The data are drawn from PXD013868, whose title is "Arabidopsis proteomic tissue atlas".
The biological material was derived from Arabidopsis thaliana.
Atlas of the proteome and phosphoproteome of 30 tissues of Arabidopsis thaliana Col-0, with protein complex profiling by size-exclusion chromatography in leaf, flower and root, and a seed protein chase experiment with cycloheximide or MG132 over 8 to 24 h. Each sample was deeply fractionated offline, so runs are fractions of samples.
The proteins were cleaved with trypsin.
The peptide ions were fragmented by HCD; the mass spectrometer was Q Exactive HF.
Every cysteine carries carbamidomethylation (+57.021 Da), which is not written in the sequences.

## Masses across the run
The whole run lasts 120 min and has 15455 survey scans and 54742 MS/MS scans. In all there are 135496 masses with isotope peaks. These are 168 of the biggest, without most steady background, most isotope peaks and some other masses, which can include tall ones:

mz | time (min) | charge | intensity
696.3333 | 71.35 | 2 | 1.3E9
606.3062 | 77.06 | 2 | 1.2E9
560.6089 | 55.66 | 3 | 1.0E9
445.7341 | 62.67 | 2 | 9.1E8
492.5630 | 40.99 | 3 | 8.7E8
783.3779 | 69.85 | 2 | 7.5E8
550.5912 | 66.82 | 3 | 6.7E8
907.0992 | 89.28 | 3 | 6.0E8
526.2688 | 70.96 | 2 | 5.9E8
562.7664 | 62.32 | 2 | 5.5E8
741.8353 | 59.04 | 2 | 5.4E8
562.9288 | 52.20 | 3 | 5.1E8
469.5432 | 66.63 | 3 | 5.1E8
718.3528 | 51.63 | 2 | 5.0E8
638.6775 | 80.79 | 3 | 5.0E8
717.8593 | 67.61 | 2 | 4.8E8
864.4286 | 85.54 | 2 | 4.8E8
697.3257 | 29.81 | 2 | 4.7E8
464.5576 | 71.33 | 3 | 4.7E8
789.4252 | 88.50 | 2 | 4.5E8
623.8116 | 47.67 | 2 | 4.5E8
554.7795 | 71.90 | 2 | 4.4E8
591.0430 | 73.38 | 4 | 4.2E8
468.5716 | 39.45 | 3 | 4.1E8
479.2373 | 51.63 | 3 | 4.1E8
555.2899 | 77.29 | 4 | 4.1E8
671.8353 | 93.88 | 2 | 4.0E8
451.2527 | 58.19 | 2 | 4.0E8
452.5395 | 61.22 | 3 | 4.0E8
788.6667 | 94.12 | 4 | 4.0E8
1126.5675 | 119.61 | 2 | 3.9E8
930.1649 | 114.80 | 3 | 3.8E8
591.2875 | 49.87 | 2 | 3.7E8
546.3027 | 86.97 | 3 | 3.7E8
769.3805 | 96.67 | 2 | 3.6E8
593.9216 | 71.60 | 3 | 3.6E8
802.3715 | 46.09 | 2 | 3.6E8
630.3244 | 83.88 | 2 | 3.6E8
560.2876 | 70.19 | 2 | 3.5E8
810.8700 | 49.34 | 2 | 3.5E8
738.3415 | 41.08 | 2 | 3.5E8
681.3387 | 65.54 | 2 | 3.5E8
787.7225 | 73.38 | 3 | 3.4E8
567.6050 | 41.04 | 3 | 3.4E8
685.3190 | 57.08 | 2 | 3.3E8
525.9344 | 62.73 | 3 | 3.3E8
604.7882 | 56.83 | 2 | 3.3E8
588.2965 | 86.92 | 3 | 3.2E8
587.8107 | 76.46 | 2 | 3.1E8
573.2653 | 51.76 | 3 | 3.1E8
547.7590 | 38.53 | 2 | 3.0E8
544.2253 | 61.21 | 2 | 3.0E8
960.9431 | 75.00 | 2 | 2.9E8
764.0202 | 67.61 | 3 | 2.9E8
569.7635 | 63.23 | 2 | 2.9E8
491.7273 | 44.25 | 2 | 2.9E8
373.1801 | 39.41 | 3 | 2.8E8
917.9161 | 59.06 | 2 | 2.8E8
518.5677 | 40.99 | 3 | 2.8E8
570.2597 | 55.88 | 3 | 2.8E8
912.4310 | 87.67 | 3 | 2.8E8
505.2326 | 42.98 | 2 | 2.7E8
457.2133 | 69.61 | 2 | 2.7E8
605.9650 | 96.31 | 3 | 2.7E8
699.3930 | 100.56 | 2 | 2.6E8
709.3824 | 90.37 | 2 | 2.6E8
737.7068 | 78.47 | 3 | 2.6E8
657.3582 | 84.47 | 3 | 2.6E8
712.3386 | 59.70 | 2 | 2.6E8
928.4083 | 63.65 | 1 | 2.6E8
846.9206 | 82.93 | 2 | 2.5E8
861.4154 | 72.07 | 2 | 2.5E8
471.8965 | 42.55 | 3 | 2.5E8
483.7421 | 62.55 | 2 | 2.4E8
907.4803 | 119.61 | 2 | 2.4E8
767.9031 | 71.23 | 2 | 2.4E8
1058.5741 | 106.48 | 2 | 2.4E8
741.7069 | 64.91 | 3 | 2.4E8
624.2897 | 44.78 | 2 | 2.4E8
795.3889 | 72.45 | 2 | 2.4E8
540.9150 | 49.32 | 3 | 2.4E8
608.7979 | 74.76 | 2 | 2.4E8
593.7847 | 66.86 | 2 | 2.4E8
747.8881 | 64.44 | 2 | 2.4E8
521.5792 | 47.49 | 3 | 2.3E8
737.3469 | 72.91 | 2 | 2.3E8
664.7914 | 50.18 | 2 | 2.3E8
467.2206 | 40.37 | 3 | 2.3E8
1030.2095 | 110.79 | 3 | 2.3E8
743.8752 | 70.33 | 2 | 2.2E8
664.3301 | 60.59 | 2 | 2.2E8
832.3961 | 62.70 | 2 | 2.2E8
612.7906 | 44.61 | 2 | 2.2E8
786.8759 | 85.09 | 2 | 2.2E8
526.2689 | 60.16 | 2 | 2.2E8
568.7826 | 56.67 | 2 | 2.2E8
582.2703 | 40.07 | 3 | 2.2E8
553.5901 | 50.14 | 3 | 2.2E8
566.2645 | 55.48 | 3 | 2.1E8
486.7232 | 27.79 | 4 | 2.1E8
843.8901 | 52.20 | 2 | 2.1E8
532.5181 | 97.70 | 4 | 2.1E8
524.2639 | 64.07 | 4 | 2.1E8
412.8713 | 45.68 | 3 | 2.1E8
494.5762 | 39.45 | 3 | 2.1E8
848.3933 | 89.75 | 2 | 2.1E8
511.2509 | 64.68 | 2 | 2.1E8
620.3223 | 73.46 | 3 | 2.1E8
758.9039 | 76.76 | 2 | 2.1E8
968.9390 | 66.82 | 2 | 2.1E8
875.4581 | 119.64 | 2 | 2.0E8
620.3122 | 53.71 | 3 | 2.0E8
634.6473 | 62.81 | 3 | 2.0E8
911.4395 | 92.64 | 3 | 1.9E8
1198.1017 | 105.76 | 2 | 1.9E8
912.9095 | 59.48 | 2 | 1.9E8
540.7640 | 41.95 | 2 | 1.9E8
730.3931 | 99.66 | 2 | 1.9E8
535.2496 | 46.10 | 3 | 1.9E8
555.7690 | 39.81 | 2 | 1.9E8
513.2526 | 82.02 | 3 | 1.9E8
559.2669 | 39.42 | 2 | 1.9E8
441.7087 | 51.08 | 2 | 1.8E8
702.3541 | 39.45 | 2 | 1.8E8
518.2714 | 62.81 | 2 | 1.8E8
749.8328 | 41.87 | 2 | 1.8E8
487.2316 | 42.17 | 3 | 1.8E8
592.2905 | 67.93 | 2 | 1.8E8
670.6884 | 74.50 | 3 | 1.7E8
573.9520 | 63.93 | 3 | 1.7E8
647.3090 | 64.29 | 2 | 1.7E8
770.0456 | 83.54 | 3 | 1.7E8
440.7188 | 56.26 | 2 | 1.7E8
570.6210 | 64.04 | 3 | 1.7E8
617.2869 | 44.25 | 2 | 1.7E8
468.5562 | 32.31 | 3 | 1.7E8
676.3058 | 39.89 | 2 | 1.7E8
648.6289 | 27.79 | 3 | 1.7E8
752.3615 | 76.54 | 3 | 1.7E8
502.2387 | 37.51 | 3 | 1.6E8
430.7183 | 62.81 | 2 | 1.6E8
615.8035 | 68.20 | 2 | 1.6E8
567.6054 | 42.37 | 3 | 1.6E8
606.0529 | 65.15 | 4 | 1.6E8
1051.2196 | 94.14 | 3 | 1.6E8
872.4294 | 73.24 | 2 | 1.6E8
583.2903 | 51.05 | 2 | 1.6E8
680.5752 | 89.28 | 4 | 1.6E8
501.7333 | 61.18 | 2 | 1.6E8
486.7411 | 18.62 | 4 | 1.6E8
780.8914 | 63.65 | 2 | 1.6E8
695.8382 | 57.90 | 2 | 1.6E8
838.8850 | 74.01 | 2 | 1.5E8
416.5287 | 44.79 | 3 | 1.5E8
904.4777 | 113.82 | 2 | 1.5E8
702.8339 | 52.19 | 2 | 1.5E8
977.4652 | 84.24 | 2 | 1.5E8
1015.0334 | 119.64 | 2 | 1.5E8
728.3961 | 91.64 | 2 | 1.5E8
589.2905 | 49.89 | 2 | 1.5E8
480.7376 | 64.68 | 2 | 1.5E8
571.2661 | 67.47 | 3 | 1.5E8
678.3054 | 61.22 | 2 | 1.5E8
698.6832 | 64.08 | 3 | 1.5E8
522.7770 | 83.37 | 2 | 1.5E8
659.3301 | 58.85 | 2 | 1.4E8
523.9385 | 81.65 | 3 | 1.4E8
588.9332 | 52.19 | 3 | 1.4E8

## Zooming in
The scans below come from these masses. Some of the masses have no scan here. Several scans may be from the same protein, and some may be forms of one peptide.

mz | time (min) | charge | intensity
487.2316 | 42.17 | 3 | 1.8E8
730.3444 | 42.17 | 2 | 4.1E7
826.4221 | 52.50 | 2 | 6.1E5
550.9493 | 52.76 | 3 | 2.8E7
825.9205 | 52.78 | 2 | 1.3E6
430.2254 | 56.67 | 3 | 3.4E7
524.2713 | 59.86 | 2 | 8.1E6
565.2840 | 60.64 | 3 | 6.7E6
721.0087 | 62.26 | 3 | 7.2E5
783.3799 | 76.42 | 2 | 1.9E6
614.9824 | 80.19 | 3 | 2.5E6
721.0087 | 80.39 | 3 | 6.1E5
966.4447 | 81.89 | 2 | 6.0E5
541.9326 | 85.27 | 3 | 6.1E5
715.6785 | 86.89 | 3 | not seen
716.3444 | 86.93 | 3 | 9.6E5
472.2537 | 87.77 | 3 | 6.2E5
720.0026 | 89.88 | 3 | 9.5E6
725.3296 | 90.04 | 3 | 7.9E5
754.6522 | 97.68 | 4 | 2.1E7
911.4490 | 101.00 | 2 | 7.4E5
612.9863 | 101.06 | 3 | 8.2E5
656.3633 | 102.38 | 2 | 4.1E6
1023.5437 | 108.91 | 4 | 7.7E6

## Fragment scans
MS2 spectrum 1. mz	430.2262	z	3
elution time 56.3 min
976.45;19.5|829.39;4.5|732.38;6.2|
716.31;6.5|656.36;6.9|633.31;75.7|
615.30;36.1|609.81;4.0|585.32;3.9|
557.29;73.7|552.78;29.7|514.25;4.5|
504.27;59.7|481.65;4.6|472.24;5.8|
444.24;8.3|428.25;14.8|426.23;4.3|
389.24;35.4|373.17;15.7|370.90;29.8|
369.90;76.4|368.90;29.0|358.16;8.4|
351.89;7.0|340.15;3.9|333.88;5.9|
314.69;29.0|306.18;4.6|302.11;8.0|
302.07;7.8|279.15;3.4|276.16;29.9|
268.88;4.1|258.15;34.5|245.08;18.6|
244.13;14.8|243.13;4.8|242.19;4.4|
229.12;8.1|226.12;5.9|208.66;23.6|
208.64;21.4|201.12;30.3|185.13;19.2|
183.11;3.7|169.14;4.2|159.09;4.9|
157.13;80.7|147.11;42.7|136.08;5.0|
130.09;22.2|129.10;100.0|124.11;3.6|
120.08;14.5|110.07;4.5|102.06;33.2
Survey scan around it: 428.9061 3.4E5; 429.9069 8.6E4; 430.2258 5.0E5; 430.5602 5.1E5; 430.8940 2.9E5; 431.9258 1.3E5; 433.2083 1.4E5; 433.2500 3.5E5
Assignments:
| m/z | ion |
|---|---|
| 147.11 | y1 |
| 276.16 | y2 |
| 504.27 | y4 |
| 633.31 | y5 |
| 732.38 | y6 |
| 428.25 | b4 |
| 557.29 | b5 |
| 279.15 | b5²⁺ |
| 656.36 | b6 |
| 129.10 | y1-H2O |
| 130.09 | y1-NH3 |
| 258.15 | y2-H2O |
| 615.30 | y5-H2O |
| 183.11 | b2-NH3 |
| 340.15 | int(EVE-H2O) |
| 358.16 | int(EVE) |
| 102.06 | imm. E |
Top hit: KAEVEVEVEEK
Conf.: high
Alternatives: none

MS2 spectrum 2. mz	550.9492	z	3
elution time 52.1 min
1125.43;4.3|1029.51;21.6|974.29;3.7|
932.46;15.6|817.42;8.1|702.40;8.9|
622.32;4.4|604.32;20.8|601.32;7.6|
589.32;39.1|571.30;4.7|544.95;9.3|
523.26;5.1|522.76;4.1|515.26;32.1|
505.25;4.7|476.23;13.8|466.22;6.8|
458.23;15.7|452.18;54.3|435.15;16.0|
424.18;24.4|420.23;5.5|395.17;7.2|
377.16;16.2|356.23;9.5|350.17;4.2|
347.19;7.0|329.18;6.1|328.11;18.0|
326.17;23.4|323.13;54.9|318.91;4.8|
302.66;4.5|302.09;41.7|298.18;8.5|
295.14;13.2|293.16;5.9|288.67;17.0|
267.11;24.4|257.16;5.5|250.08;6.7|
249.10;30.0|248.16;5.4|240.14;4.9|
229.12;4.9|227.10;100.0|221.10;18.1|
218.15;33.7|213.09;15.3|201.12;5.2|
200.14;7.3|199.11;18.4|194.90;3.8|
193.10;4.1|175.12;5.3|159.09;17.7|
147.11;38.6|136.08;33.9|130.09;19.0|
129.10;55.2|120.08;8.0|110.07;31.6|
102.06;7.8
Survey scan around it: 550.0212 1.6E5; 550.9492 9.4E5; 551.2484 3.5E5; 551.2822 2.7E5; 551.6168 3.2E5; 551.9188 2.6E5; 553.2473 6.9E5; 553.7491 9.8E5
Assignments:
| m/z | ion |
|---|---|
| 147.11 | y1 |
| 218.15 | y2 |
| 347.19 | y3 |
| 476.23 | y4 |
| 589.32 | y5 |
| 702.40 | y6 |
| 817.42 | y7 |
| 932.46 | y8 |
| 1029.51 | y9 |
| 515.26 | y9²⁺ |
| 267.11 | b2 |
| 395.17 | b3 |
| 523.26 | b4 |
| 622.32 | b5 |
| 129.10 | y1-H2O |
| 130.09 | y1-NH3 |
| 200.14 | y2-H2O |
| 201.12 | y2-NH3 |
| 329.18 | y3-H2O |
| 458.23 | y4-H2O |
| 571.30 | y5-H2O |
| 249.10 | b2-H2O |
| 377.16 | b3-H2O |
| 505.25 | b4-H2O |
| 604.32 | b5-H2O |
| 302.66 | b5-H2O²⁺ |
| 466.22 | b8-H2O²⁺ |
| 522.76 | b9-H2O²⁺ |
| 102.06 | a1 |
| 544.95 | parent-H2O³⁺ |
| 213.09 | int(PD) |
| 229.12 | int(DL) |
| 257.16 | int(QK) |
| 328.11 | int(PDD) |
| 356.23 | int(QKV) |
| 110.07 | imm. H |
Top hit: EHQKVPDDLLEEAK
Conf.: very high
Alternatives: none
Protein: Proteasome subunit alpha type-3 (PAG1, O23715)

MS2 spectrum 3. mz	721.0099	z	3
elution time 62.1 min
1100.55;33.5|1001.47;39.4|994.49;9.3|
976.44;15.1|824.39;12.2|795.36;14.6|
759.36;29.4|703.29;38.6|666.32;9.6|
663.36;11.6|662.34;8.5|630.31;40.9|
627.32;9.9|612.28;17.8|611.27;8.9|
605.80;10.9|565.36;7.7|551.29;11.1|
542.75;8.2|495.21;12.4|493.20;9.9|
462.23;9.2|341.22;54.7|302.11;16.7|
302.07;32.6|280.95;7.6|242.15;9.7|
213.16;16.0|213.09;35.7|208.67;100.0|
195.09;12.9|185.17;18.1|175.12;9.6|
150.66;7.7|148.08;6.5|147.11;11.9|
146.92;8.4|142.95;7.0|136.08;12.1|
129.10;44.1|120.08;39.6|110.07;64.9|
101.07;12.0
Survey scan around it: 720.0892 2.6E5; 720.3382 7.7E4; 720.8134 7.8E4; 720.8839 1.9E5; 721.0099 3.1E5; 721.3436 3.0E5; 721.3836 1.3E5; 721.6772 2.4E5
Assignments:
| m/z | ion |
|---|---|
| 175.12 | y1 |
| 551.29 | y5 |
| 666.32 | y6 |
| 795.36 | y7 |
| 462.23 | y8²⁺ |
| 195.09 | b2 |
| 611.27 | b6 |
| 824.39 | b8 |
| 994.49 | b10 |
| 110.07 | imm. H |
| 120.08 | imm. F |
Top hit: HGESLSVNLGDEKEDTAFGR
Conf.: high
Alternatives: none
Protein: TSL-kinase interacting protein 1 (TKI1, Q8LJT8)

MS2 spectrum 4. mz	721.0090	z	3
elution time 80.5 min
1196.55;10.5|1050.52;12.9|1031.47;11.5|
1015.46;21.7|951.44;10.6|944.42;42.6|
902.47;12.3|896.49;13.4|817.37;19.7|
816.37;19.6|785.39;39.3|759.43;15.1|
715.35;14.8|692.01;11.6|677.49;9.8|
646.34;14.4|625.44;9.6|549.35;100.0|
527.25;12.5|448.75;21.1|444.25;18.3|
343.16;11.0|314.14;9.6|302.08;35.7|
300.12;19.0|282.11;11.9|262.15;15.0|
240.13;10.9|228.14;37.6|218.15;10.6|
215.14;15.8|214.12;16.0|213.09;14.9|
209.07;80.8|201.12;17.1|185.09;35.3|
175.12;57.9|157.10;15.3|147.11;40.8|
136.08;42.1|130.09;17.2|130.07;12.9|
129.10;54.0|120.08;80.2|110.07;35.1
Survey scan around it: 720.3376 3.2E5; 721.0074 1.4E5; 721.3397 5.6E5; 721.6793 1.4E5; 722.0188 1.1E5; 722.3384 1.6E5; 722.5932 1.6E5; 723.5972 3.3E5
Assignments:
| m/z | ion |
|---|---|
| 147.11 | y1 |
| 444.25 | y4 |
| 646.34 | y6 |
| 759.43 | y7 |
| 896.49 | y8 |
| 448.75 | y8²⁺ |
| 185.09 | b2 |
| 300.12 | b3 |
| 129.10 | y1-H2O |
| 130.09 | y1-NH3 |
| 130.07 | y2-NH3²⁺ |
| 282.11 | b3-H2O |
| 157.10 | a2 |
| 715.35 | parent-NH3³⁺ |
| 343.16 | int(GDGI) |
| 110.07 | imm. H |
| 120.08 | imm. F |
Top hit: SPDM[Oxidation]GDGIEFSIHITTPAEK
Conf.: high
Alternatives: none
Protein: Mechanosensitive ion channel protein 6 (MSL6, Q9SYM1)

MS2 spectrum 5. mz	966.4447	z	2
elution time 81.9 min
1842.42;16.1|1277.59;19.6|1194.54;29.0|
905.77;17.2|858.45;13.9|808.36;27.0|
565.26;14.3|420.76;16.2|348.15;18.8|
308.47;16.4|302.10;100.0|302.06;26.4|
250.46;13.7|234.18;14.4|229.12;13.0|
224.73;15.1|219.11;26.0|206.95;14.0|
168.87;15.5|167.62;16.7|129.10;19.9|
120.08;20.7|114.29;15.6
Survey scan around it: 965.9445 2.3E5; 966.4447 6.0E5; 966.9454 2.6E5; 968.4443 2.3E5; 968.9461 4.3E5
Assignments:
| m/z | ion |
|---|---|
| 808.36 | y6 |
| 1194.54 | y9 |
| 219.11 | b2 |
| 348.15 | b3 |
| 1277.59 | y10-CH4SO |
| 120.08 | imm. F |
Top hit: AFELEM[Oxidation]SWICEESKR with an M+1 precursor
Conf.: moderate
Alternatives: none
Protein: Proteasome subunit alpha type-3 (PAG1, O23715), if the peptide is right

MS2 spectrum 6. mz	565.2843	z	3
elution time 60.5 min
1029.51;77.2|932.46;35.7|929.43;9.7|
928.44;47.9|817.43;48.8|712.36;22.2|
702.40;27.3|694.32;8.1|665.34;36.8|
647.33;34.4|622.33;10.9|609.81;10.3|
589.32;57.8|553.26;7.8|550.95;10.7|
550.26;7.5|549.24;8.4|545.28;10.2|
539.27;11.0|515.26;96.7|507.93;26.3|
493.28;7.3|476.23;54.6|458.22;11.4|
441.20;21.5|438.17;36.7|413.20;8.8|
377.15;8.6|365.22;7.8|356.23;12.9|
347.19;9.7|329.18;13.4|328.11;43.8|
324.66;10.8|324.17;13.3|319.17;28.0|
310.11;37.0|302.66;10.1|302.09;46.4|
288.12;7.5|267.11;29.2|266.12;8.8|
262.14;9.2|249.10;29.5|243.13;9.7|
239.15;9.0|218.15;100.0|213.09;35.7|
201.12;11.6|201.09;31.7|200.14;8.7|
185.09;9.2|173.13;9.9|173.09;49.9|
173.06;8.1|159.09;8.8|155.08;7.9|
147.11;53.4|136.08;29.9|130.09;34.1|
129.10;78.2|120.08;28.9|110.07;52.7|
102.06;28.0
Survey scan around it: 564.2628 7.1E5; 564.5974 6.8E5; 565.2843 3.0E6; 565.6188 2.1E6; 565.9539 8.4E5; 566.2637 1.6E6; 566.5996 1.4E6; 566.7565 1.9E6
Compared with scan 2, this peptide measures about 43.01 Da heavier. Shared peaks include that scan's y3, y4, y5, y6, y7, y8, y9 and y9²⁺. Moved by the same mass: that scan's b2 to 310.11, b3 to 438.17, b5 to 665.34.
Assignments:
| m/z | ion |
|---|---|
| 147.11 | y1 |
| 218.15 | y2 |
| 347.19 | y3 |
| 476.23 | y4 |
| 589.32 | y5 |
| 702.40 | y6 |
| 817.43 | y7 |
| 932.46 | y8 |
| 1029.51 | y9 |
| 515.26 | y9²⁺ |
| 507.93 | y13³⁺ |
| 173.06 | b1 |
| 310.11 | b2 |
| 438.17 | b3 |
| 665.34 | b5 |
| 553.26 | b9²⁺ |
| 609.81 | b10²⁺ |
| 129.10 | y1-H2O |
| 130.09 | y1-NH3 |
| 200.14 | y2-H2O |
| 201.12 | y2-NH3 |
| 329.18 | y3-H2O |
| 458.22 | y4-H2O |
| 549.24 | b4-NH3 |
| 647.33 | b5-H2O |
| 324.17 | b5-H2O²⁺ |
| 324.66 | b5-NH3²⁺ |
| 173.09 | int(EA-CO) |
| 185.09 | int(PD-CO) |
| 201.09 | int(EA) |
| 213.09 | int(PD) |
| 243.13 | int(LE) |
| 266.12 | int(HQ) |
| 328.11 | int(PDD) |
| 356.23 | int(QKV) |
| 441.20 | int(PDDL) |
| 493.28 | int(HQKV) |
| 102.06 | imm. E |
| 110.07 | imm. H |
Top hit: [Carbamyl]-EHQKVPDDLLEEAK
Conf.: low
Alternatives: none
Protein: Proteasome subunit alpha type-3 (PAG1, O23715), if the peptide is right

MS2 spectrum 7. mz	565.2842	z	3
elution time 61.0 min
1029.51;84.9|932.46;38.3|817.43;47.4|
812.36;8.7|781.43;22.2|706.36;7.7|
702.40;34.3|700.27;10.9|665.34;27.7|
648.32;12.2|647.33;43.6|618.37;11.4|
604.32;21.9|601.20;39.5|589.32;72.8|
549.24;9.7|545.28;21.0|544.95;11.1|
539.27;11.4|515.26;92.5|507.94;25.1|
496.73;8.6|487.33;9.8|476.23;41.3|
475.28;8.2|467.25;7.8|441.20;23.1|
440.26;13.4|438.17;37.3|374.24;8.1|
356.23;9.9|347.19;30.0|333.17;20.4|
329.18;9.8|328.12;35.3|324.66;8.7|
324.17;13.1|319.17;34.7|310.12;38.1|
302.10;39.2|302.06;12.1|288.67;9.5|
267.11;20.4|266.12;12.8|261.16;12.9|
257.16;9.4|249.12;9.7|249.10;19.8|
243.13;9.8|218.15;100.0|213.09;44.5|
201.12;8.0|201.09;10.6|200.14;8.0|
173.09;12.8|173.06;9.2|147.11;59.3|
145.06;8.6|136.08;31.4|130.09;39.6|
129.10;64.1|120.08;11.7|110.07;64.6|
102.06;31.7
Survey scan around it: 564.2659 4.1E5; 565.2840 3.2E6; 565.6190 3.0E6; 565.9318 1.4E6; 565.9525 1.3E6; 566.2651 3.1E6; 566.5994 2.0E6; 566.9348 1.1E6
Relative to scan 2, the neutral mass is about 43.01 Da heavier. Recurring here: scan 2's y3, y4, y5, y6, y7, y8, y9 and y9²⁺. Shifted by that mass: scan 2's b2 to 310.12, b3 to 438.17, b5 to 665.34.
Assignments:
| m/z | ion |
|---|---|
| 147.11 | y1 |
| 218.15 | y2 |
| 347.19 | y3 |
| 476.23 | y4 |
| 589.32 | y5 |
| 702.40 | y6 |
| 817.43 | y7 |
| 932.46 | y8 |
| 1029.51 | y9 |
| 515.26 | y9²⁺ |
| 507.94 | y13³⁺ |
| 173.06 | b1 |
| 310.12 | b2 |
| 438.17 | b3 |
| 665.34 | b5 |
| 333.17 | b5²⁺ |
| 496.73 | b8²⁺ |
| 129.10 | y1-H2O |
| 130.09 | y1-NH3 |
| 200.14 | y2-H2O |
| 201.12 | y2-NH3 |
| 329.18 | y3-H2O |
| 549.24 | b4-NH3 |
| 647.33 | b5-H2O |
| 324.17 | b5-H2O²⁺ |
| 324.66 | b5-NH3²⁺ |
| 145.06 | a1 |
| 173.09 | int(EA-CO) |
| 201.09 | int(EA) |
| 213.09 | int(PD) |
| 243.13 | int(LE) |
| 257.16 | int(QK) |
| 266.12 | int(HQ) |
| 328.12 | int(PDD) |
| 356.23 | int(QKV) |
| 441.20 | int(PDDL) |
| 102.06 | imm. E |
| 110.07 | imm. H |
Top hit: [Carbamyl]-EHQKVPDDLLEEAK
Conf.: low
Alternatives: none
Protein: Proteasome subunit alpha type-3 (PAG1, O23715), if the peptide is right

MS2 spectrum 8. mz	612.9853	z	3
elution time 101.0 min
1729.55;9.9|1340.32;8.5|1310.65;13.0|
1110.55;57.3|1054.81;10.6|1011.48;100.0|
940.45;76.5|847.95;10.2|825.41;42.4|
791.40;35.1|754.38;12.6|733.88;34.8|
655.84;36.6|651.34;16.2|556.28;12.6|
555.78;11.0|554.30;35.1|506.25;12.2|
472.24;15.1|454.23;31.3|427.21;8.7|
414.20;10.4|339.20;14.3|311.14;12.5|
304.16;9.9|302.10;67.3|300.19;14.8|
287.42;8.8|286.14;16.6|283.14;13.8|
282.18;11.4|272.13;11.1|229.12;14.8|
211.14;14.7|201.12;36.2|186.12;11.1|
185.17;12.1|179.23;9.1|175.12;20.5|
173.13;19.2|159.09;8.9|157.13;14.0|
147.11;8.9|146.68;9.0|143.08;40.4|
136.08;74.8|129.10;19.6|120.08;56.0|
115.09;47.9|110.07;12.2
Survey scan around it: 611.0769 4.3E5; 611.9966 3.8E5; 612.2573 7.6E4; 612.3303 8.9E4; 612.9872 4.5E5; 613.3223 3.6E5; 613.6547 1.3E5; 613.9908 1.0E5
Assignments:
| m/z | ion |
|---|---|
| 175.12 | y1 |
| 304.16 | y2 |
| 554.30 | y4 |
| 754.38 | y6 |
| 825.41 | y7 |
| 940.45 | y8 |
| 1011.48 | y9 |
| 506.25 | y9²⁺ |
| 1110.55 | y10 |
| 555.78 | y10²⁺ |
| 1310.65 | y12 |
| 655.84 | y12²⁺ |
| 733.88 | y14²⁺ |
| 791.40 | y15²⁺ |
| 847.95 | y16²⁺ |
| 143.08 | b2 |
| 115.09 | a2 |
| 173.13 | int(SL-CO) |
| 201.12 | int(SL) |
| 229.12 | int(ID) |
| 272.13 | int(DGV) |
| 282.18 | int(VSL-H2O) |
| 286.14 | int(IDG) |
| 300.19 | int(VSL) |
| 110.07 | imm. H |
| 556.28 | y10²⁺ 13C |
Top hit: AAIDGVSLVADAAEHLER
Conf.: very high
Alternatives: none
Protein: TSL-kinase interacting protein 1 (TKI1, Q8LJT8)

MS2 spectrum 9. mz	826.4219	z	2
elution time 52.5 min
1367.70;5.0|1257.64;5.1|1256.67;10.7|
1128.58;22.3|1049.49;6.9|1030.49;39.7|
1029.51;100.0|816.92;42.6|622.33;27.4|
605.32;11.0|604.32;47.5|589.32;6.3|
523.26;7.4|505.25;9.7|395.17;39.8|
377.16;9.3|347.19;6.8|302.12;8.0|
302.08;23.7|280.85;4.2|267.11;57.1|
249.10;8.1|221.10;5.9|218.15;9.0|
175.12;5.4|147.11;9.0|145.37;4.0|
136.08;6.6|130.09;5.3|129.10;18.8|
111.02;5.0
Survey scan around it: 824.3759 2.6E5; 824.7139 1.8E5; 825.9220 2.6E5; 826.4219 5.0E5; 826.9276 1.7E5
Assignments:
| m/z | ion |
|---|---|
| 147.11 | y1 |
| 218.15 | y2 |
| 347.19 | y3 |
| 589.32 | y5 |
| 1029.51 | y9 |
| 1128.58 | y10 |
| 1256.67 | y11 |
| 267.11 | b2 |
| 395.17 | b3 |
| 523.26 | b4 |
| 622.33 | b5 |
| 129.10 | y1-H2O |
| 130.09 | y1-NH3 |
| 1367.70 | y12-NH3 |
| 249.10 | b2-H2O |
| 377.16 | b3-H2O |
| 505.25 | b4-H2O |
| 604.32 | b5-H2O |
| 816.92 | parent-H2O²⁺ |
Top hit: EHQKVPDDLLEEAK with an M+1 precursor
Conf.: very high
Alternatives: none
Protein: Proteasome subunit alpha type-3 (PAG1, O23715)

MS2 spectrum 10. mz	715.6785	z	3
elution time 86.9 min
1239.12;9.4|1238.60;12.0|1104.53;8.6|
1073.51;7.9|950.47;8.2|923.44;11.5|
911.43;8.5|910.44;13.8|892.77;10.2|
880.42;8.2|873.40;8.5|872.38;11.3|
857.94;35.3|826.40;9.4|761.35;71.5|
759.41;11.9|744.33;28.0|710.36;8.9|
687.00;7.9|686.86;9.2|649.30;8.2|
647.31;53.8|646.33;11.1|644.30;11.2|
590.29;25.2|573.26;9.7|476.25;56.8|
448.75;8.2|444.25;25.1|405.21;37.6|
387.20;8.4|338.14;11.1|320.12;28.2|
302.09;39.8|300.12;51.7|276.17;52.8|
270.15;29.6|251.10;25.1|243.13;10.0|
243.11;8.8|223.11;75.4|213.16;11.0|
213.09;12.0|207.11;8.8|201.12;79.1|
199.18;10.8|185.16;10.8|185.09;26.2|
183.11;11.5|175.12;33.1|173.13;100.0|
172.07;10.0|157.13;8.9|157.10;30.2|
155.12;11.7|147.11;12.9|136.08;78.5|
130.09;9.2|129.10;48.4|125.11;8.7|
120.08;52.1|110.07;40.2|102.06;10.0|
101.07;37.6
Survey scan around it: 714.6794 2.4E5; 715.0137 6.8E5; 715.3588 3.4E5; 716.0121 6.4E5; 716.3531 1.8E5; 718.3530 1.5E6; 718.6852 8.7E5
Against scan 4, the neutral mass is about 15.99 Da lighter. Shared peaks include that scan's b2, b3, y1, y4, y6 and y8²⁺.
Assignments:
| m/z | ion |
|---|---|
| 147.11 | y1 |
| 444.25 | y4 |
| 646.33 | y6 |
| 759.41 | y7 |
| 448.75 | y8²⁺ |
| 686.86 | y12²⁺ |
| 857.94 | y16²⁺ |
| 923.44 | y17²⁺ |
| 185.09 | b2 |
| 300.12 | b3 |
| 129.10 | y1-H2O |
| 130.09 | y1-NH3 |
| 157.10 | a2 |
| 270.15 | int(TPA) |
| 102.06 | imm. E |
| 110.07 | imm. H |
| 120.08 | imm. F |
Top hit: SPDMGDGIEFSIHITTPAEK
Conf.: high
Alternatives: none
Protein: Mechanosensitive ion channel protein 6 (MSL6, Q9SYM1)

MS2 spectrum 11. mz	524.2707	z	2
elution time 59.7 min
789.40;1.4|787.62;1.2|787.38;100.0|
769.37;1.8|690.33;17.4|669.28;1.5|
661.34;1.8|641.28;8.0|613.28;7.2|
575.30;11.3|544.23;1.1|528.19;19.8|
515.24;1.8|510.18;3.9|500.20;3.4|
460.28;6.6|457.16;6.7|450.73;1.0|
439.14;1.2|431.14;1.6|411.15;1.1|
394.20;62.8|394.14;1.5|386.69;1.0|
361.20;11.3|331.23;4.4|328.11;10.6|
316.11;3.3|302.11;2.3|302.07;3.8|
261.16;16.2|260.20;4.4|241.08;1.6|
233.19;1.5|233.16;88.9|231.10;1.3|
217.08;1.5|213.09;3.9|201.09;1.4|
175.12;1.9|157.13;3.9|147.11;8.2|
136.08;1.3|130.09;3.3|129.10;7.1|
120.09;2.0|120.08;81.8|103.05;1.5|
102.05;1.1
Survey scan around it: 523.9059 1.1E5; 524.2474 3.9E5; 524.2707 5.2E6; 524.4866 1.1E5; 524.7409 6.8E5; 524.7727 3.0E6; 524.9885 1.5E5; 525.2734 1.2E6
Assignments:
| m/z | ion |
|---|---|
| 147.11 | y1 |
| 260.20 | y2 |
| 331.23 | y3 |
| 575.30 | y5 |
| 690.33 | y6 |
| 787.38 | y7 |
| 394.20 | y7²⁺ |
| 261.16 | b2 |
| 129.10 | y1-H2O |
| 130.09 | y1-NH3 |
| 769.37 | y7-H2O |
| 233.16 | a2 |
| 201.09 | int(EA) |
| 213.09 | int(PD) |
| 316.11 | int(DEA) |
| 328.11 | int(PDD) |
| 431.14 | int(DDEA) |
| 457.16 | int(PDDE) |
| 528.19 | int(PDDEA) |
| 641.28 | int(PDDEAL) |
| 102.05 | imm. E |
| 120.08 | imm. F |
Top hit: FLPDDEALK
Conf.: very high
Alternatives: none
Protein: Mechanosensitive ion channel protein 6 (MSL6, Q9SYM1)

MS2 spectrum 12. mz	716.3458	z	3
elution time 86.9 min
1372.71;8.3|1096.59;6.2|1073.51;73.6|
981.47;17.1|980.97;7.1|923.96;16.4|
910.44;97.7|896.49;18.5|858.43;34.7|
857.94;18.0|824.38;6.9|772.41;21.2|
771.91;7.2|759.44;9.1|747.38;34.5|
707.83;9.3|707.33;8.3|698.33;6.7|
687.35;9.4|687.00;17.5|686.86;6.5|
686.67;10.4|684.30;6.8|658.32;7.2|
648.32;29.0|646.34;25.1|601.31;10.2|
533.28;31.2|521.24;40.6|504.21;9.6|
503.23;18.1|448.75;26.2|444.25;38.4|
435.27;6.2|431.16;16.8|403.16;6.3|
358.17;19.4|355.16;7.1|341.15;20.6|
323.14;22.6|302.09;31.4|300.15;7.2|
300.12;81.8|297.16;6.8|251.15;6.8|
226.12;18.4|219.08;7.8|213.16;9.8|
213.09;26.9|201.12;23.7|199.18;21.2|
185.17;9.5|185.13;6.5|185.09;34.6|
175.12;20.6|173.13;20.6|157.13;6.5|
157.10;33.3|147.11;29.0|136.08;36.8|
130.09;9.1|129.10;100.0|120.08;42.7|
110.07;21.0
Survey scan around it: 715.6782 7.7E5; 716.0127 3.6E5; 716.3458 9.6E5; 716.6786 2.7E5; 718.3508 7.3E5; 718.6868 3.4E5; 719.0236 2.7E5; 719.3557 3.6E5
Assignments:
| m/z | ion |
|---|---|
| 147.11 | y1 |
| 444.25 | y4 |
| 646.34 | y6 |
| 759.44 | y7 |
| 896.49 | y8 |
| 448.75 | y8²⁺ |
| 1096.59 | y10 |
| 1372.71 | y12 |
| 686.86 | y12²⁺ |
| 771.91 | y14²⁺ |
| 857.94 | y16²⁺ |
| 980.97 | y18²⁺ |
| 686.67 | y19³⁺ |
| 185.09 | b2 |
| 300.12 | b3 |
| 431.16 | b4 |
| 129.10 | y1-H2O |
| 130.09 | y1-NH3 |
| 157.10 | a2 |
| 300.15 | int(GIE) |
| 110.07 | imm. H |
| 120.08 | imm. F |
| 687.00 | y19³⁺ 13C |
| 772.41 | y14²⁺ 13C |
| 981.47 | y18²⁺ 13C |
Top hit: SPDMGDGIEFSIHITTPAEK with an M+2 precursor
Conf.: very high
Alternatives: none
Protein: Mechanosensitive ion channel protein 6 (MSL6, Q9SYM1)

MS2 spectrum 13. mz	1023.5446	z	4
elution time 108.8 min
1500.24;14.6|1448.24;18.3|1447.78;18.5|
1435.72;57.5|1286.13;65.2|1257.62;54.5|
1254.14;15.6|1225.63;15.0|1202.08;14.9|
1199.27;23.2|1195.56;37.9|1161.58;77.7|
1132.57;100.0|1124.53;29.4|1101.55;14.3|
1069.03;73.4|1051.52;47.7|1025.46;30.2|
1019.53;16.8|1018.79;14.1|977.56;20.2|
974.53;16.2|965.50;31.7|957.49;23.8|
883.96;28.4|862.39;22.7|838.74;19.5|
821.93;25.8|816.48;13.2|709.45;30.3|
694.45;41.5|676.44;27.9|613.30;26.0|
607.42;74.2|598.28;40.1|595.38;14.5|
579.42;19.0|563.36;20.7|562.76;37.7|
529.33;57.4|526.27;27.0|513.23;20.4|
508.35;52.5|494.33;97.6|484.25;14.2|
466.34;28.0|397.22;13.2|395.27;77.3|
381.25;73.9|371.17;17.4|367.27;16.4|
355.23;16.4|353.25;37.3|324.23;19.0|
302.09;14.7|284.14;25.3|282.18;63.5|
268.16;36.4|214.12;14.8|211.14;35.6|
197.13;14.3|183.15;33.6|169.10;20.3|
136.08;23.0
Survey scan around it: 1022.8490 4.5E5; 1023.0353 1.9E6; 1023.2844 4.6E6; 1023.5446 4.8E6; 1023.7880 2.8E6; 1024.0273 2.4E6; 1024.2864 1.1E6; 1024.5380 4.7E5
Assignments:
| m/z | ion |
|---|---|
| 529.33 | y5 |
| 816.48 | y8 |
| 821.93 | y15²⁺ |
| 1069.03 | y20²⁺ |
| 1202.08 | y22²⁺ |
| 1435.72 | y27²⁺ |
| 957.49 | y27³⁺ |
| 1500.24 | y28²⁺ |
| 1132.57 | y31³⁺ |
| 1161.58 | y32³⁺ |
| 1199.27 | y33³⁺ |
| 197.13 | b2 |
| 268.16 | b3 |
| 381.25 | b4 |
| 494.33 | b5 |
| 607.42 | b6 |
| 694.45 | b7 |
| 676.44 | b7-H2O |
| 353.25 | a4 |
| 466.34 | a5 |
| 579.42 | a6 |
| 1018.79 | parent-NH3⁴⁺ |
| 169.10 | int(PA) |
| 183.15 | int(IP-CO) |
| 211.14 | int(IP) |
| 282.18 | int(PAL) |
| 284.14 | int(PW) |
| 371.17 | int(SPW) |
| 395.27 | int(PALL) |
| 397.22 | int(PWI) |
| 484.25 | int(ISPW) |
| 508.35 | int(PALLI) |
| 526.27 | int(PWIE) |
| 595.38 | int(PALLIS) |
Top hit: VPALLISPWIEPGTVLHEPNGPEPTSQFEHSSIPATLK with an M+2 precursor
Conf.: high
Alternatives: none
Protein: Non-specific phospholipase C3 (NPC3, Q9SRQ6)

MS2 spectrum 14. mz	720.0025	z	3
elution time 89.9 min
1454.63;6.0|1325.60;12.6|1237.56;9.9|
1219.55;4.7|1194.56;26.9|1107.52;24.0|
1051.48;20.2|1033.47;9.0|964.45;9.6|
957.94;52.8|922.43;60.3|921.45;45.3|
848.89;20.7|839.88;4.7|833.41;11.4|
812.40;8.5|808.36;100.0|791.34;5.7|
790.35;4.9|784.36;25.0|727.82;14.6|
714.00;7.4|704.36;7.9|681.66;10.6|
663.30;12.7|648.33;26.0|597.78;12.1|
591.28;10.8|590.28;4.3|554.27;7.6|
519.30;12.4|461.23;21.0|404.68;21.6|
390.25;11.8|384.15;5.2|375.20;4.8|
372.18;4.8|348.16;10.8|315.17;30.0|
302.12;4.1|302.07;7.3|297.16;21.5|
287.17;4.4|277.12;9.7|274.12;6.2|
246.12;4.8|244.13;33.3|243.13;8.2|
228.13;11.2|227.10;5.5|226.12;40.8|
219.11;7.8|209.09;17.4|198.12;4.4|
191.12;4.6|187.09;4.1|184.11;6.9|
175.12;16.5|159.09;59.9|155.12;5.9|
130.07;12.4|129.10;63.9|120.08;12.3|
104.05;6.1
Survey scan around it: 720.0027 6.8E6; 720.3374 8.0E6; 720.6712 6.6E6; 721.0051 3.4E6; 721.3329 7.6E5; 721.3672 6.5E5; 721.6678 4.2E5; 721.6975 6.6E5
Assignments:
| m/z | ion |
|---|---|
| 175.12 | y1 |
| 390.25 | y3 |
| 648.33 | y5 |
| 808.36 | y6 |
| 404.68 | y6²⁺ |
| 921.45 | y7 |
| 461.23 | y7²⁺ |
| 1107.52 | y8 |
| 554.27 | y8²⁺ |
| 1194.56 | y9 |
| 597.78 | y9²⁺ |
| 1325.60 | y10 |
| 663.30 | y10²⁺ |
| 1454.63 | y11 |
| 727.82 | y11²⁺ |
| 784.36 | y12²⁺ |
| 848.89 | y13²⁺ |
| 922.43 | y14²⁺ |
| 957.94 | y15²⁺ |
| 681.66 | y16³⁺ |
| 244.13 | b2 |
| 315.17 | b3 |
| 591.28 | b5 |
| 704.36 | b6 |
| 833.41 | b7 |
| 964.45 | b8 |
| 1051.48 | b9 |
| 1237.56 | b10 |
| 790.35 | y6-H2O |
| 791.34 | y6-NH3 |
| 839.88 | y13-H2O²⁺ |
| 226.12 | b2-H2O |
| 227.10 | b2-NH3 |
| 297.16 | b3-H2O |
| 1033.47 | b9-H2O |
| 1219.55 | b10-H2O |
| 287.17 | a3 |
| 714.00 | parent-H2O³⁺ |
| 191.12 | int(AF-CO) |
| 219.11 | int(AF) |
| 243.13 | int(EL) |
| 246.12 | int(SW-CO) |
| 274.12 | int(SW) |
| 277.12 | int(FE) |
| 348.16 | int(AFE) |
| 372.18 | int(ELE) |
| 104.05 | imm. M |
| 120.08 | imm. F |
| 159.09 | imm. W |
Top hit: DKAFELEMSWICEESKR
Conf.: very high
Alternatives: none
Protein: Proteasome subunit alpha type-3 (PAG1, O23715)

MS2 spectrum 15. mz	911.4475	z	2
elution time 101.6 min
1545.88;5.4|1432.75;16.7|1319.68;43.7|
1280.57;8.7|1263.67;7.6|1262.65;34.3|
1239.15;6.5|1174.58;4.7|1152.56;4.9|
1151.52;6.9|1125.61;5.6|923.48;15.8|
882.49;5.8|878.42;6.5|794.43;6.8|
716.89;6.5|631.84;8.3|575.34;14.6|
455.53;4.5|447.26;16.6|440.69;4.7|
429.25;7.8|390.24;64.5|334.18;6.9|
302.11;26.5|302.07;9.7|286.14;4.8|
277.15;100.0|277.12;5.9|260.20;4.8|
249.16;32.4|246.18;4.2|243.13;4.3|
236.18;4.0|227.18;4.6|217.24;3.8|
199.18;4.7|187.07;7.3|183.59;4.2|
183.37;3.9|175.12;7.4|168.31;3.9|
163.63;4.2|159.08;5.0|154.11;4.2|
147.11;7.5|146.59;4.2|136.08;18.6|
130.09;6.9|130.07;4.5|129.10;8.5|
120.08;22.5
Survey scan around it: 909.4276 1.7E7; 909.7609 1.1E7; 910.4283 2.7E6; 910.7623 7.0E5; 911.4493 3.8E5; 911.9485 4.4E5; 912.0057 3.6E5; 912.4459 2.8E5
Assignments: none made
Top hit: not identified

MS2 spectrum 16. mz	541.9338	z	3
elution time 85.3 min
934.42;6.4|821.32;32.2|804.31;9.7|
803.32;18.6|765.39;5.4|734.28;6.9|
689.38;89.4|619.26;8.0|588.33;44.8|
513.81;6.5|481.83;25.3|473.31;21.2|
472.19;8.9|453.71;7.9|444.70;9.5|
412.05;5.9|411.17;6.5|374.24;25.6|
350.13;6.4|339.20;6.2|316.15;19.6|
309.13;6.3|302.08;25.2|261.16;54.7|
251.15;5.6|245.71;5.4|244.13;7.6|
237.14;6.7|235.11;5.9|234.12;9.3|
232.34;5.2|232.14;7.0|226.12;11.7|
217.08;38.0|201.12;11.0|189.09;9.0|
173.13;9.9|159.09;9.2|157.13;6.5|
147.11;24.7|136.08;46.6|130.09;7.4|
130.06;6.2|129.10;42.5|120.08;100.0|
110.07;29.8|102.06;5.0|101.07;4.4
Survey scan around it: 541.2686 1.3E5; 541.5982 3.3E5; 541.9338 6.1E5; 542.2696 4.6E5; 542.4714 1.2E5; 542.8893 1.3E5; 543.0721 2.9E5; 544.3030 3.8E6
Assignments:
| m/z | ion |
|---|---|
| 147.11 | y1 |
| 261.16 | y2 |
| 374.24 | y3 |
| 473.31 | y4 |
| 588.33 | y5 |
| 689.38 | y6 |
| 309.13 | b3 |
| 472.19 | b4 |
| 619.26 | b5 |
| 734.28 | b6 |
| 821.32 | b7 |
| 411.17 | b7²⁺ |
| 934.42 | b8 |
| 129.10 | y1-H2O |
| 130.09 | y1-NH3 |
| 244.13 | y2-NH3 |
| 803.32 | b7-H2O |
| 173.13 | int(SL-CO) |
| 189.09 | int(TD-CO) |
| 201.12 | int(SL) |
| 217.08 | int(TD) |
| 316.15 | int(DSL) |
| 350.13 | int(FDS) |
| 110.07 | imm. H |
| 120.08 | imm. F |
| 136.08 | imm. Y |
Top hit: GNHYFDSLTDVLNK with an M+1 precursor
Conf.: very high
Alternatives: none
Protein: Arginine-glutamic acid dipeptide repeat protein (At2g47820, Q8GZA1)

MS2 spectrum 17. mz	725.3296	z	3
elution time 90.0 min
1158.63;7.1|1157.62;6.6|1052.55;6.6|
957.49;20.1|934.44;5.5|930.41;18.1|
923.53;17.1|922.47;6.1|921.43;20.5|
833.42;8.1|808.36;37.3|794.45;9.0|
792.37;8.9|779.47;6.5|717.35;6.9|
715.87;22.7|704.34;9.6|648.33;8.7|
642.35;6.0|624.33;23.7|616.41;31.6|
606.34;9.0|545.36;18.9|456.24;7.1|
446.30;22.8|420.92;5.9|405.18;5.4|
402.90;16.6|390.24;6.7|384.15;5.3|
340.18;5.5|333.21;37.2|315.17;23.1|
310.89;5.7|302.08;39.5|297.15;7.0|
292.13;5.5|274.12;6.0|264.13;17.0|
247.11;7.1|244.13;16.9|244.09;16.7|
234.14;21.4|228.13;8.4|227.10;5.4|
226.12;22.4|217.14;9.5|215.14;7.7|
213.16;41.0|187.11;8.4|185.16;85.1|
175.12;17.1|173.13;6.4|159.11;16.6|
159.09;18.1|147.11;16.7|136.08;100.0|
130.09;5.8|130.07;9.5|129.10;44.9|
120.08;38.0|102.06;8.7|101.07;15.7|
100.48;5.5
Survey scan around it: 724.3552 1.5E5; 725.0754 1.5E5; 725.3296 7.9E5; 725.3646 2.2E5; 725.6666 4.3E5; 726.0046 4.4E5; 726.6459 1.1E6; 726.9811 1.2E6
Compared with scan 14, the neutral mass is about 15.98 Da heavier. The peaks in common include scan 14's b2, b3, b7, y1, y3, y5, y6 and y7. Shifted by that mass, divided by the ion's charge: scan 14's y12²⁺ to 792.37, y14²⁺ to 930.41.
Assignments:
| m/z | ion |
|---|---|
| 175.12 | y1 |
| 390.24 | y3 |
| 648.33 | y5 |
| 808.36 | y6 |
| 921.43 | y7 |
| 792.37 | y12²⁺ |
| 930.41 | y14²⁺ |
| 244.13 | b2 |
| 315.17 | b3 |
| 833.42 | b7 |
| 226.12 | b2-H2O |
| 227.10 | b2-NH3 |
| 297.15 | b3-H2O |
| 102.06 | imm. E |
| 120.08 | imm. F |
| 159.09 | imm. W |
Top hit: DKAFELEM[Oxidation]SWICEESKR
Conf.: high
Alternatives: none
Protein: Proteasome subunit alpha type-3 (PAG1, O23715)

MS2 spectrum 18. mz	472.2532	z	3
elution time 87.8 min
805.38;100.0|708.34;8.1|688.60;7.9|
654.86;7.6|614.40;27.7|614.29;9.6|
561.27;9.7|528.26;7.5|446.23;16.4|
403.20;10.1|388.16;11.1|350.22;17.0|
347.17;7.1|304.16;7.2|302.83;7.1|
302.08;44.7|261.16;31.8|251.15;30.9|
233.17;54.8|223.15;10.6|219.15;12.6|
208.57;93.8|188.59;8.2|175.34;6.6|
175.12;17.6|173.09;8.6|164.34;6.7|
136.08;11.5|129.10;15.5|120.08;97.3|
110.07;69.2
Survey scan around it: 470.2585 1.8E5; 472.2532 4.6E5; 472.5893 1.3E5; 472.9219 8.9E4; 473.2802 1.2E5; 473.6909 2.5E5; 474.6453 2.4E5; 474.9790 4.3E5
Assignments:
| m/z | ion |
|---|---|
| 175.12 | y1 |
| 347.17 | y3 |
| 446.23 | y4 |
| 561.27 | y5 |
| 708.34 | y6 |
| 805.38 | y7 |
| 403.20 | y7²⁺ |
| 528.26 | y9²⁺ |
| 261.16 | b2 |
| 233.17 | a2 |
| 251.15 | int(IH) |
| 350.22 | int(VIH) |
| 110.07 | imm. H |
| 120.08 | imm. F |
Top hit: LFVIHPFDVGDR
Conf.: very high
Alternatives: none
Protein: Mechanosensitive ion channel protein 6 (MSL6, Q9SYM1)

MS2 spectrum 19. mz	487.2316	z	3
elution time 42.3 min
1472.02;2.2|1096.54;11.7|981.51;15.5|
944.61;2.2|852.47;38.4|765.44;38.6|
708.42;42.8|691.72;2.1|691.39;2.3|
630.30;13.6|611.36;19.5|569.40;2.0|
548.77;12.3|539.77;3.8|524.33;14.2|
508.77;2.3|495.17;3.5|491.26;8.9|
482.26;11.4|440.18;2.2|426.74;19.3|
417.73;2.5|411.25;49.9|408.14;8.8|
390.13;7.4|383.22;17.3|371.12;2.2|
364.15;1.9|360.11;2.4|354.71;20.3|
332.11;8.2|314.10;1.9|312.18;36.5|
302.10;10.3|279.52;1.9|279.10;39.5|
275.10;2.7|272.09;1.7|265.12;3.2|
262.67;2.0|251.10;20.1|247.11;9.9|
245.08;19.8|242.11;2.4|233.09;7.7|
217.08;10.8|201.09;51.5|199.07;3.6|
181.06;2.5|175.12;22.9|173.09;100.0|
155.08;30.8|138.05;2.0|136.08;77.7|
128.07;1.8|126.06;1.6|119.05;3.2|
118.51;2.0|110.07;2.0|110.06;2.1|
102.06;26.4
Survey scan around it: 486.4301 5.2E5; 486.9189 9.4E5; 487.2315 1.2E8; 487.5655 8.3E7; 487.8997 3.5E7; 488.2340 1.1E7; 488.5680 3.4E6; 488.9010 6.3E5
Assignments:
| m/z | ion |
|---|---|
| 175.12 | y1 |
| 312.18 | y2 |
| 411.25 | y3 |
| 524.33 | y4 |
| 262.67 | y4²⁺ |
| 611.36 | y5 |
| 708.42 | y6 |
| 354.71 | y6²⁺ |
| 765.44 | y7 |
| 383.22 | y7²⁺ |
| 852.47 | y8 |
| 426.74 | y8²⁺ |
| 981.51 | y9 |
| 491.26 | y9²⁺ |
| 1096.54 | y10 |
| 548.77 | y10²⁺ |
| 630.30 | y11²⁺ |
| 201.09 | b2 |
| 364.15 | b3 |
| 691.39 | y6-NH3 |
| 417.73 | y8-H2O²⁺ |
| 482.26 | y9-H2O²⁺ |
| 539.77 | y10-H2O²⁺ |
| 173.09 | a2 |
| 155.08 | int(GP) |
| 199.07 | int(ES-H2O) |
| 217.08 | int(ES) |
| 242.11 | int(SGP) |
| 245.08 | int(DE) |
| 251.10 | int(YD-CO) |
| 279.10 | int(YD) |
| 314.10 | int(DES-H2O) |
| 332.11 | int(DES) |
| 390.13 | int(EYD-H2O) |
| 408.14 | int(EYD) |
| 495.17 | int(YDES) |
| 102.06 | imm. E |
| 110.07 | imm. H |
| 136.08 | imm. Y |
Top hit: AEYDESGPSIVHR
Conf.: very high
Alternatives: none
Protein: Actin-4 (ACT4, P53494) (or a close relative)

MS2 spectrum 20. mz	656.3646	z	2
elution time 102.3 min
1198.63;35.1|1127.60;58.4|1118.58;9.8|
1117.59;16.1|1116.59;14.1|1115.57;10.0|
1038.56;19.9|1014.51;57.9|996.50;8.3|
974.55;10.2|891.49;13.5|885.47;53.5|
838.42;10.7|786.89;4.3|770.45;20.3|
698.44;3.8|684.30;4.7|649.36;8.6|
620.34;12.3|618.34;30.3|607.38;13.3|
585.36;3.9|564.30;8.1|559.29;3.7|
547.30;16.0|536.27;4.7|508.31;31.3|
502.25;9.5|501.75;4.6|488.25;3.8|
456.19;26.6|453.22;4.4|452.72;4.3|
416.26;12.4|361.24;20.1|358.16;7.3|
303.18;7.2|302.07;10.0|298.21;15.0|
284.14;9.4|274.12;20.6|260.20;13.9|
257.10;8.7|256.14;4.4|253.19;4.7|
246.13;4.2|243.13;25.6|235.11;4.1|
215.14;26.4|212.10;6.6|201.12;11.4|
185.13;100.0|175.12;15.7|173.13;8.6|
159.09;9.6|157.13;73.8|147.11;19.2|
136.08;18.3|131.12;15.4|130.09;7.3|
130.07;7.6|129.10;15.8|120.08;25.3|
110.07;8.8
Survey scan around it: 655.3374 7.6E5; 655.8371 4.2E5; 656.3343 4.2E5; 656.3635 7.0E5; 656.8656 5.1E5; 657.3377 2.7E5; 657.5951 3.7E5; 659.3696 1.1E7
Assignments:
| m/z | ion |
|---|---|
| 147.11 | y1 |
| 260.20 | y2 |
| 361.24 | y3 |
| 508.31 | y4 |
| 607.38 | y5 |
| 770.45 | y6 |
| 885.47 | y7 |
| 1014.51 | y8 |
| 1127.60 | y9 |
| 564.30 | y9²⁺ |
| 1198.63 | y10 |
| 185.13 | b2 |
| 298.21 | b3 |
| 129.10 | y1-H2O |
| 130.09 | y1-NH3 |
| 996.50 | y8-H2O |
| 157.13 | a2 |
| 215.14 | int(TL) |
| 243.13 | int(LE) |
| 358.16 | int(LED) |
| 120.08 | imm. F |
| 136.08 | imm. Y |
Top hit: IALEDYVFTLK
Conf.: very high
Alternatives: none
Protein: Arginine-glutamic acid dipeptide repeat protein (At2g47820, Q8GZA1)
Probably co-isolated: LGLCHGHQVIPWGDLDSLAMLQR (4+, m/z 654.84): y1 175.12, y2 303.18, y3 416.26, y4 547.30, y5 618.34, b10 1115.57

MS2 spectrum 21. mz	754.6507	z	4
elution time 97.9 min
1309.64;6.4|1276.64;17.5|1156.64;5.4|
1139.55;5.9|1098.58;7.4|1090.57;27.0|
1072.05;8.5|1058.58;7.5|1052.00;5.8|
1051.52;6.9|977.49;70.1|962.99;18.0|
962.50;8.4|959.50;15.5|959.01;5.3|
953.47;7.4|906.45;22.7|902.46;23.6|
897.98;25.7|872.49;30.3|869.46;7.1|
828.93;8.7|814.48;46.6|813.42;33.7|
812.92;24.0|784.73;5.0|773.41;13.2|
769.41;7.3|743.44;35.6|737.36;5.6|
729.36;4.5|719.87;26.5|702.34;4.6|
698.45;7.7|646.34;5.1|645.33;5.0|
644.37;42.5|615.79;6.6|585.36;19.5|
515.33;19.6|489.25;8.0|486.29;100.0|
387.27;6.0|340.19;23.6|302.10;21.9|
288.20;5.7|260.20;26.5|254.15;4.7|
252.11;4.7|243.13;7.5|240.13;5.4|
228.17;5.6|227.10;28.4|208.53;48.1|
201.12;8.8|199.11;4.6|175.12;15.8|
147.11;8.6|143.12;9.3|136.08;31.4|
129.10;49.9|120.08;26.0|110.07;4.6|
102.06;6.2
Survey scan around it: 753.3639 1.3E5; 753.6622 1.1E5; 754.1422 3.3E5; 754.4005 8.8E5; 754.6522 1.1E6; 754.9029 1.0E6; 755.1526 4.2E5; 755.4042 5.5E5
Assignments:
| m/z | ion |
|---|---|
| 175.12 | y1 |
| 288.20 | y2 |
| 387.27 | y3 |
| 515.33 | y4 |
| 644.37 | y5 |
| 743.44 | y6 |
| 814.48 | y7 |
| 1156.64 | y10 |
| 828.93 | y14²⁺ |
| 902.46 | y15²⁺ |
| 959.01 | y16²⁺ |
| 1072.05 | y18²⁺ |
| 228.17 | b2 |
| 773.41 | b7 |
| 872.49 | b8 |
| 1098.58 | b10 |
| 1051.52 | b18²⁺ |
| 254.15 | int(PGV) |
| 340.19 | int(PEL) |
| 102.06 | imm. E |
| 120.08 | imm. F |
| 136.08 | imm. Y |
| 959.50 | y16²⁺ 13C |
Top hit: VKPGVEYVPELFDEQKDQVAVEQVLR with an M+1 precursor
Conf.: high
Alternatives: none
Protein: Vesicle-associated protein 4-1 (PVA41, Q1ECE0)

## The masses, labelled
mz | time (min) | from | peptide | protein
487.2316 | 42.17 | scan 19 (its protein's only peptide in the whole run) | AEYDESGPSIVHR | ACT4 (or a close relative) (rests on one peptide)
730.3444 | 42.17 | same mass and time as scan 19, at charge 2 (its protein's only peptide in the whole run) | AEYDESGPSIVHR | ACT4 (or a close relative) (rests on one peptide)
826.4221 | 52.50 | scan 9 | EHQKVPDDLLEEAK with an M+1 precursor | PAG1
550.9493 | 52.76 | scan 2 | EHQKVPDDLLEEAK | PAG1
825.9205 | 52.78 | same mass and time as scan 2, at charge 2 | EHQKVPDDLLEEAK | PAG1
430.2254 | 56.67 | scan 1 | KAEVEVEVEEK | -
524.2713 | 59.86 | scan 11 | FLPDDEALK | MSL6
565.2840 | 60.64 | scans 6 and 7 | [Carbamyl]-EHQKVPDDLLEEAK (uncertain) | PAG1, if the peptide is right
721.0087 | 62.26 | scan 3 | HGESLSVNLGDEKEDTAFGR | TKI1
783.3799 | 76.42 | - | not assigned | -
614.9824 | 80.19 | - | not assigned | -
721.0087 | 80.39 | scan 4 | SPDM[Oxidation]GDGIEFSIHITTPAEK | MSL6
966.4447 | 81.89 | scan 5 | AFELEM[Oxidation]SWICEESKR with an M+1 precursor (uncertain) | PAG1, if the peptide is right
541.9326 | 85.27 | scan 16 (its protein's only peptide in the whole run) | GNHYFDSLTDVLNK with an M+1 precursor | Arginine-glutamic acid dipeptide repeat protein (Q8GZA1) (rests on one peptide)
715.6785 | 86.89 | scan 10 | SPDMGDGIEFSIHITTPAEK | MSL6
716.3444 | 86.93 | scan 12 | SPDMGDGIEFSIHITTPAEK with an M+2 precursor | MSL6
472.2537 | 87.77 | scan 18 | LFVIHPFDVGDR | MSL6
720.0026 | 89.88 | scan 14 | DKAFELEMSWICEESKR | PAG1
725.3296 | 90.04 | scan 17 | DKAFELEM[Oxidation]SWICEESKR | PAG1
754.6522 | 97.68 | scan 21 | VKPGVEYVPELFDEQKDQVAVEQVLR with an M+1 precursor | PVA41
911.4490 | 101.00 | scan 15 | not assigned | -
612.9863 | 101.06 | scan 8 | AAIDGVSLVADAAEHLER | TKI1
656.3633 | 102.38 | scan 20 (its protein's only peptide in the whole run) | IALEDYVFTLK | Arginine-glutamic acid dipeptide repeat protein (Q8GZA1) (rests on one peptide)
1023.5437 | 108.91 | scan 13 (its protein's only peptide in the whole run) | VPALLISPWIEPGTVLHEPNGPEPTSQFEHSSIPATLK with an M+2 precursor | NPC3 (rests on one peptide)

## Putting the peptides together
- Scans 2, 9, 14 and 17: 2 peptides of Proteasome subunit alpha type-3 (PAG1, O23715). These scans cover residues 206-236 of its 249 residues. Scans 5, 6 and 7 may belong here too.
- Scans 3 and 8: 2 peptides of TSL-kinase interacting protein 1 (TKI1, Q8LJT8). These scans cover residues 222-241 and 257-274 of its 743 residues.
- Scans 4, 10, 11, 12 and 18: 3 peptides of Mechanosensitive ion channel protein 6 (MSL6, Q9SYM1). These scans cover residues 557-565, 668-679 and 725-744 of its 856 residues.
- Scans 16 and 20: 2 peptides of Arginine-glutamic acid dipeptide repeat protein (At2g47820, Q8GZA1). These scans cover residues 257-267 and 382-395 of its 805 residues.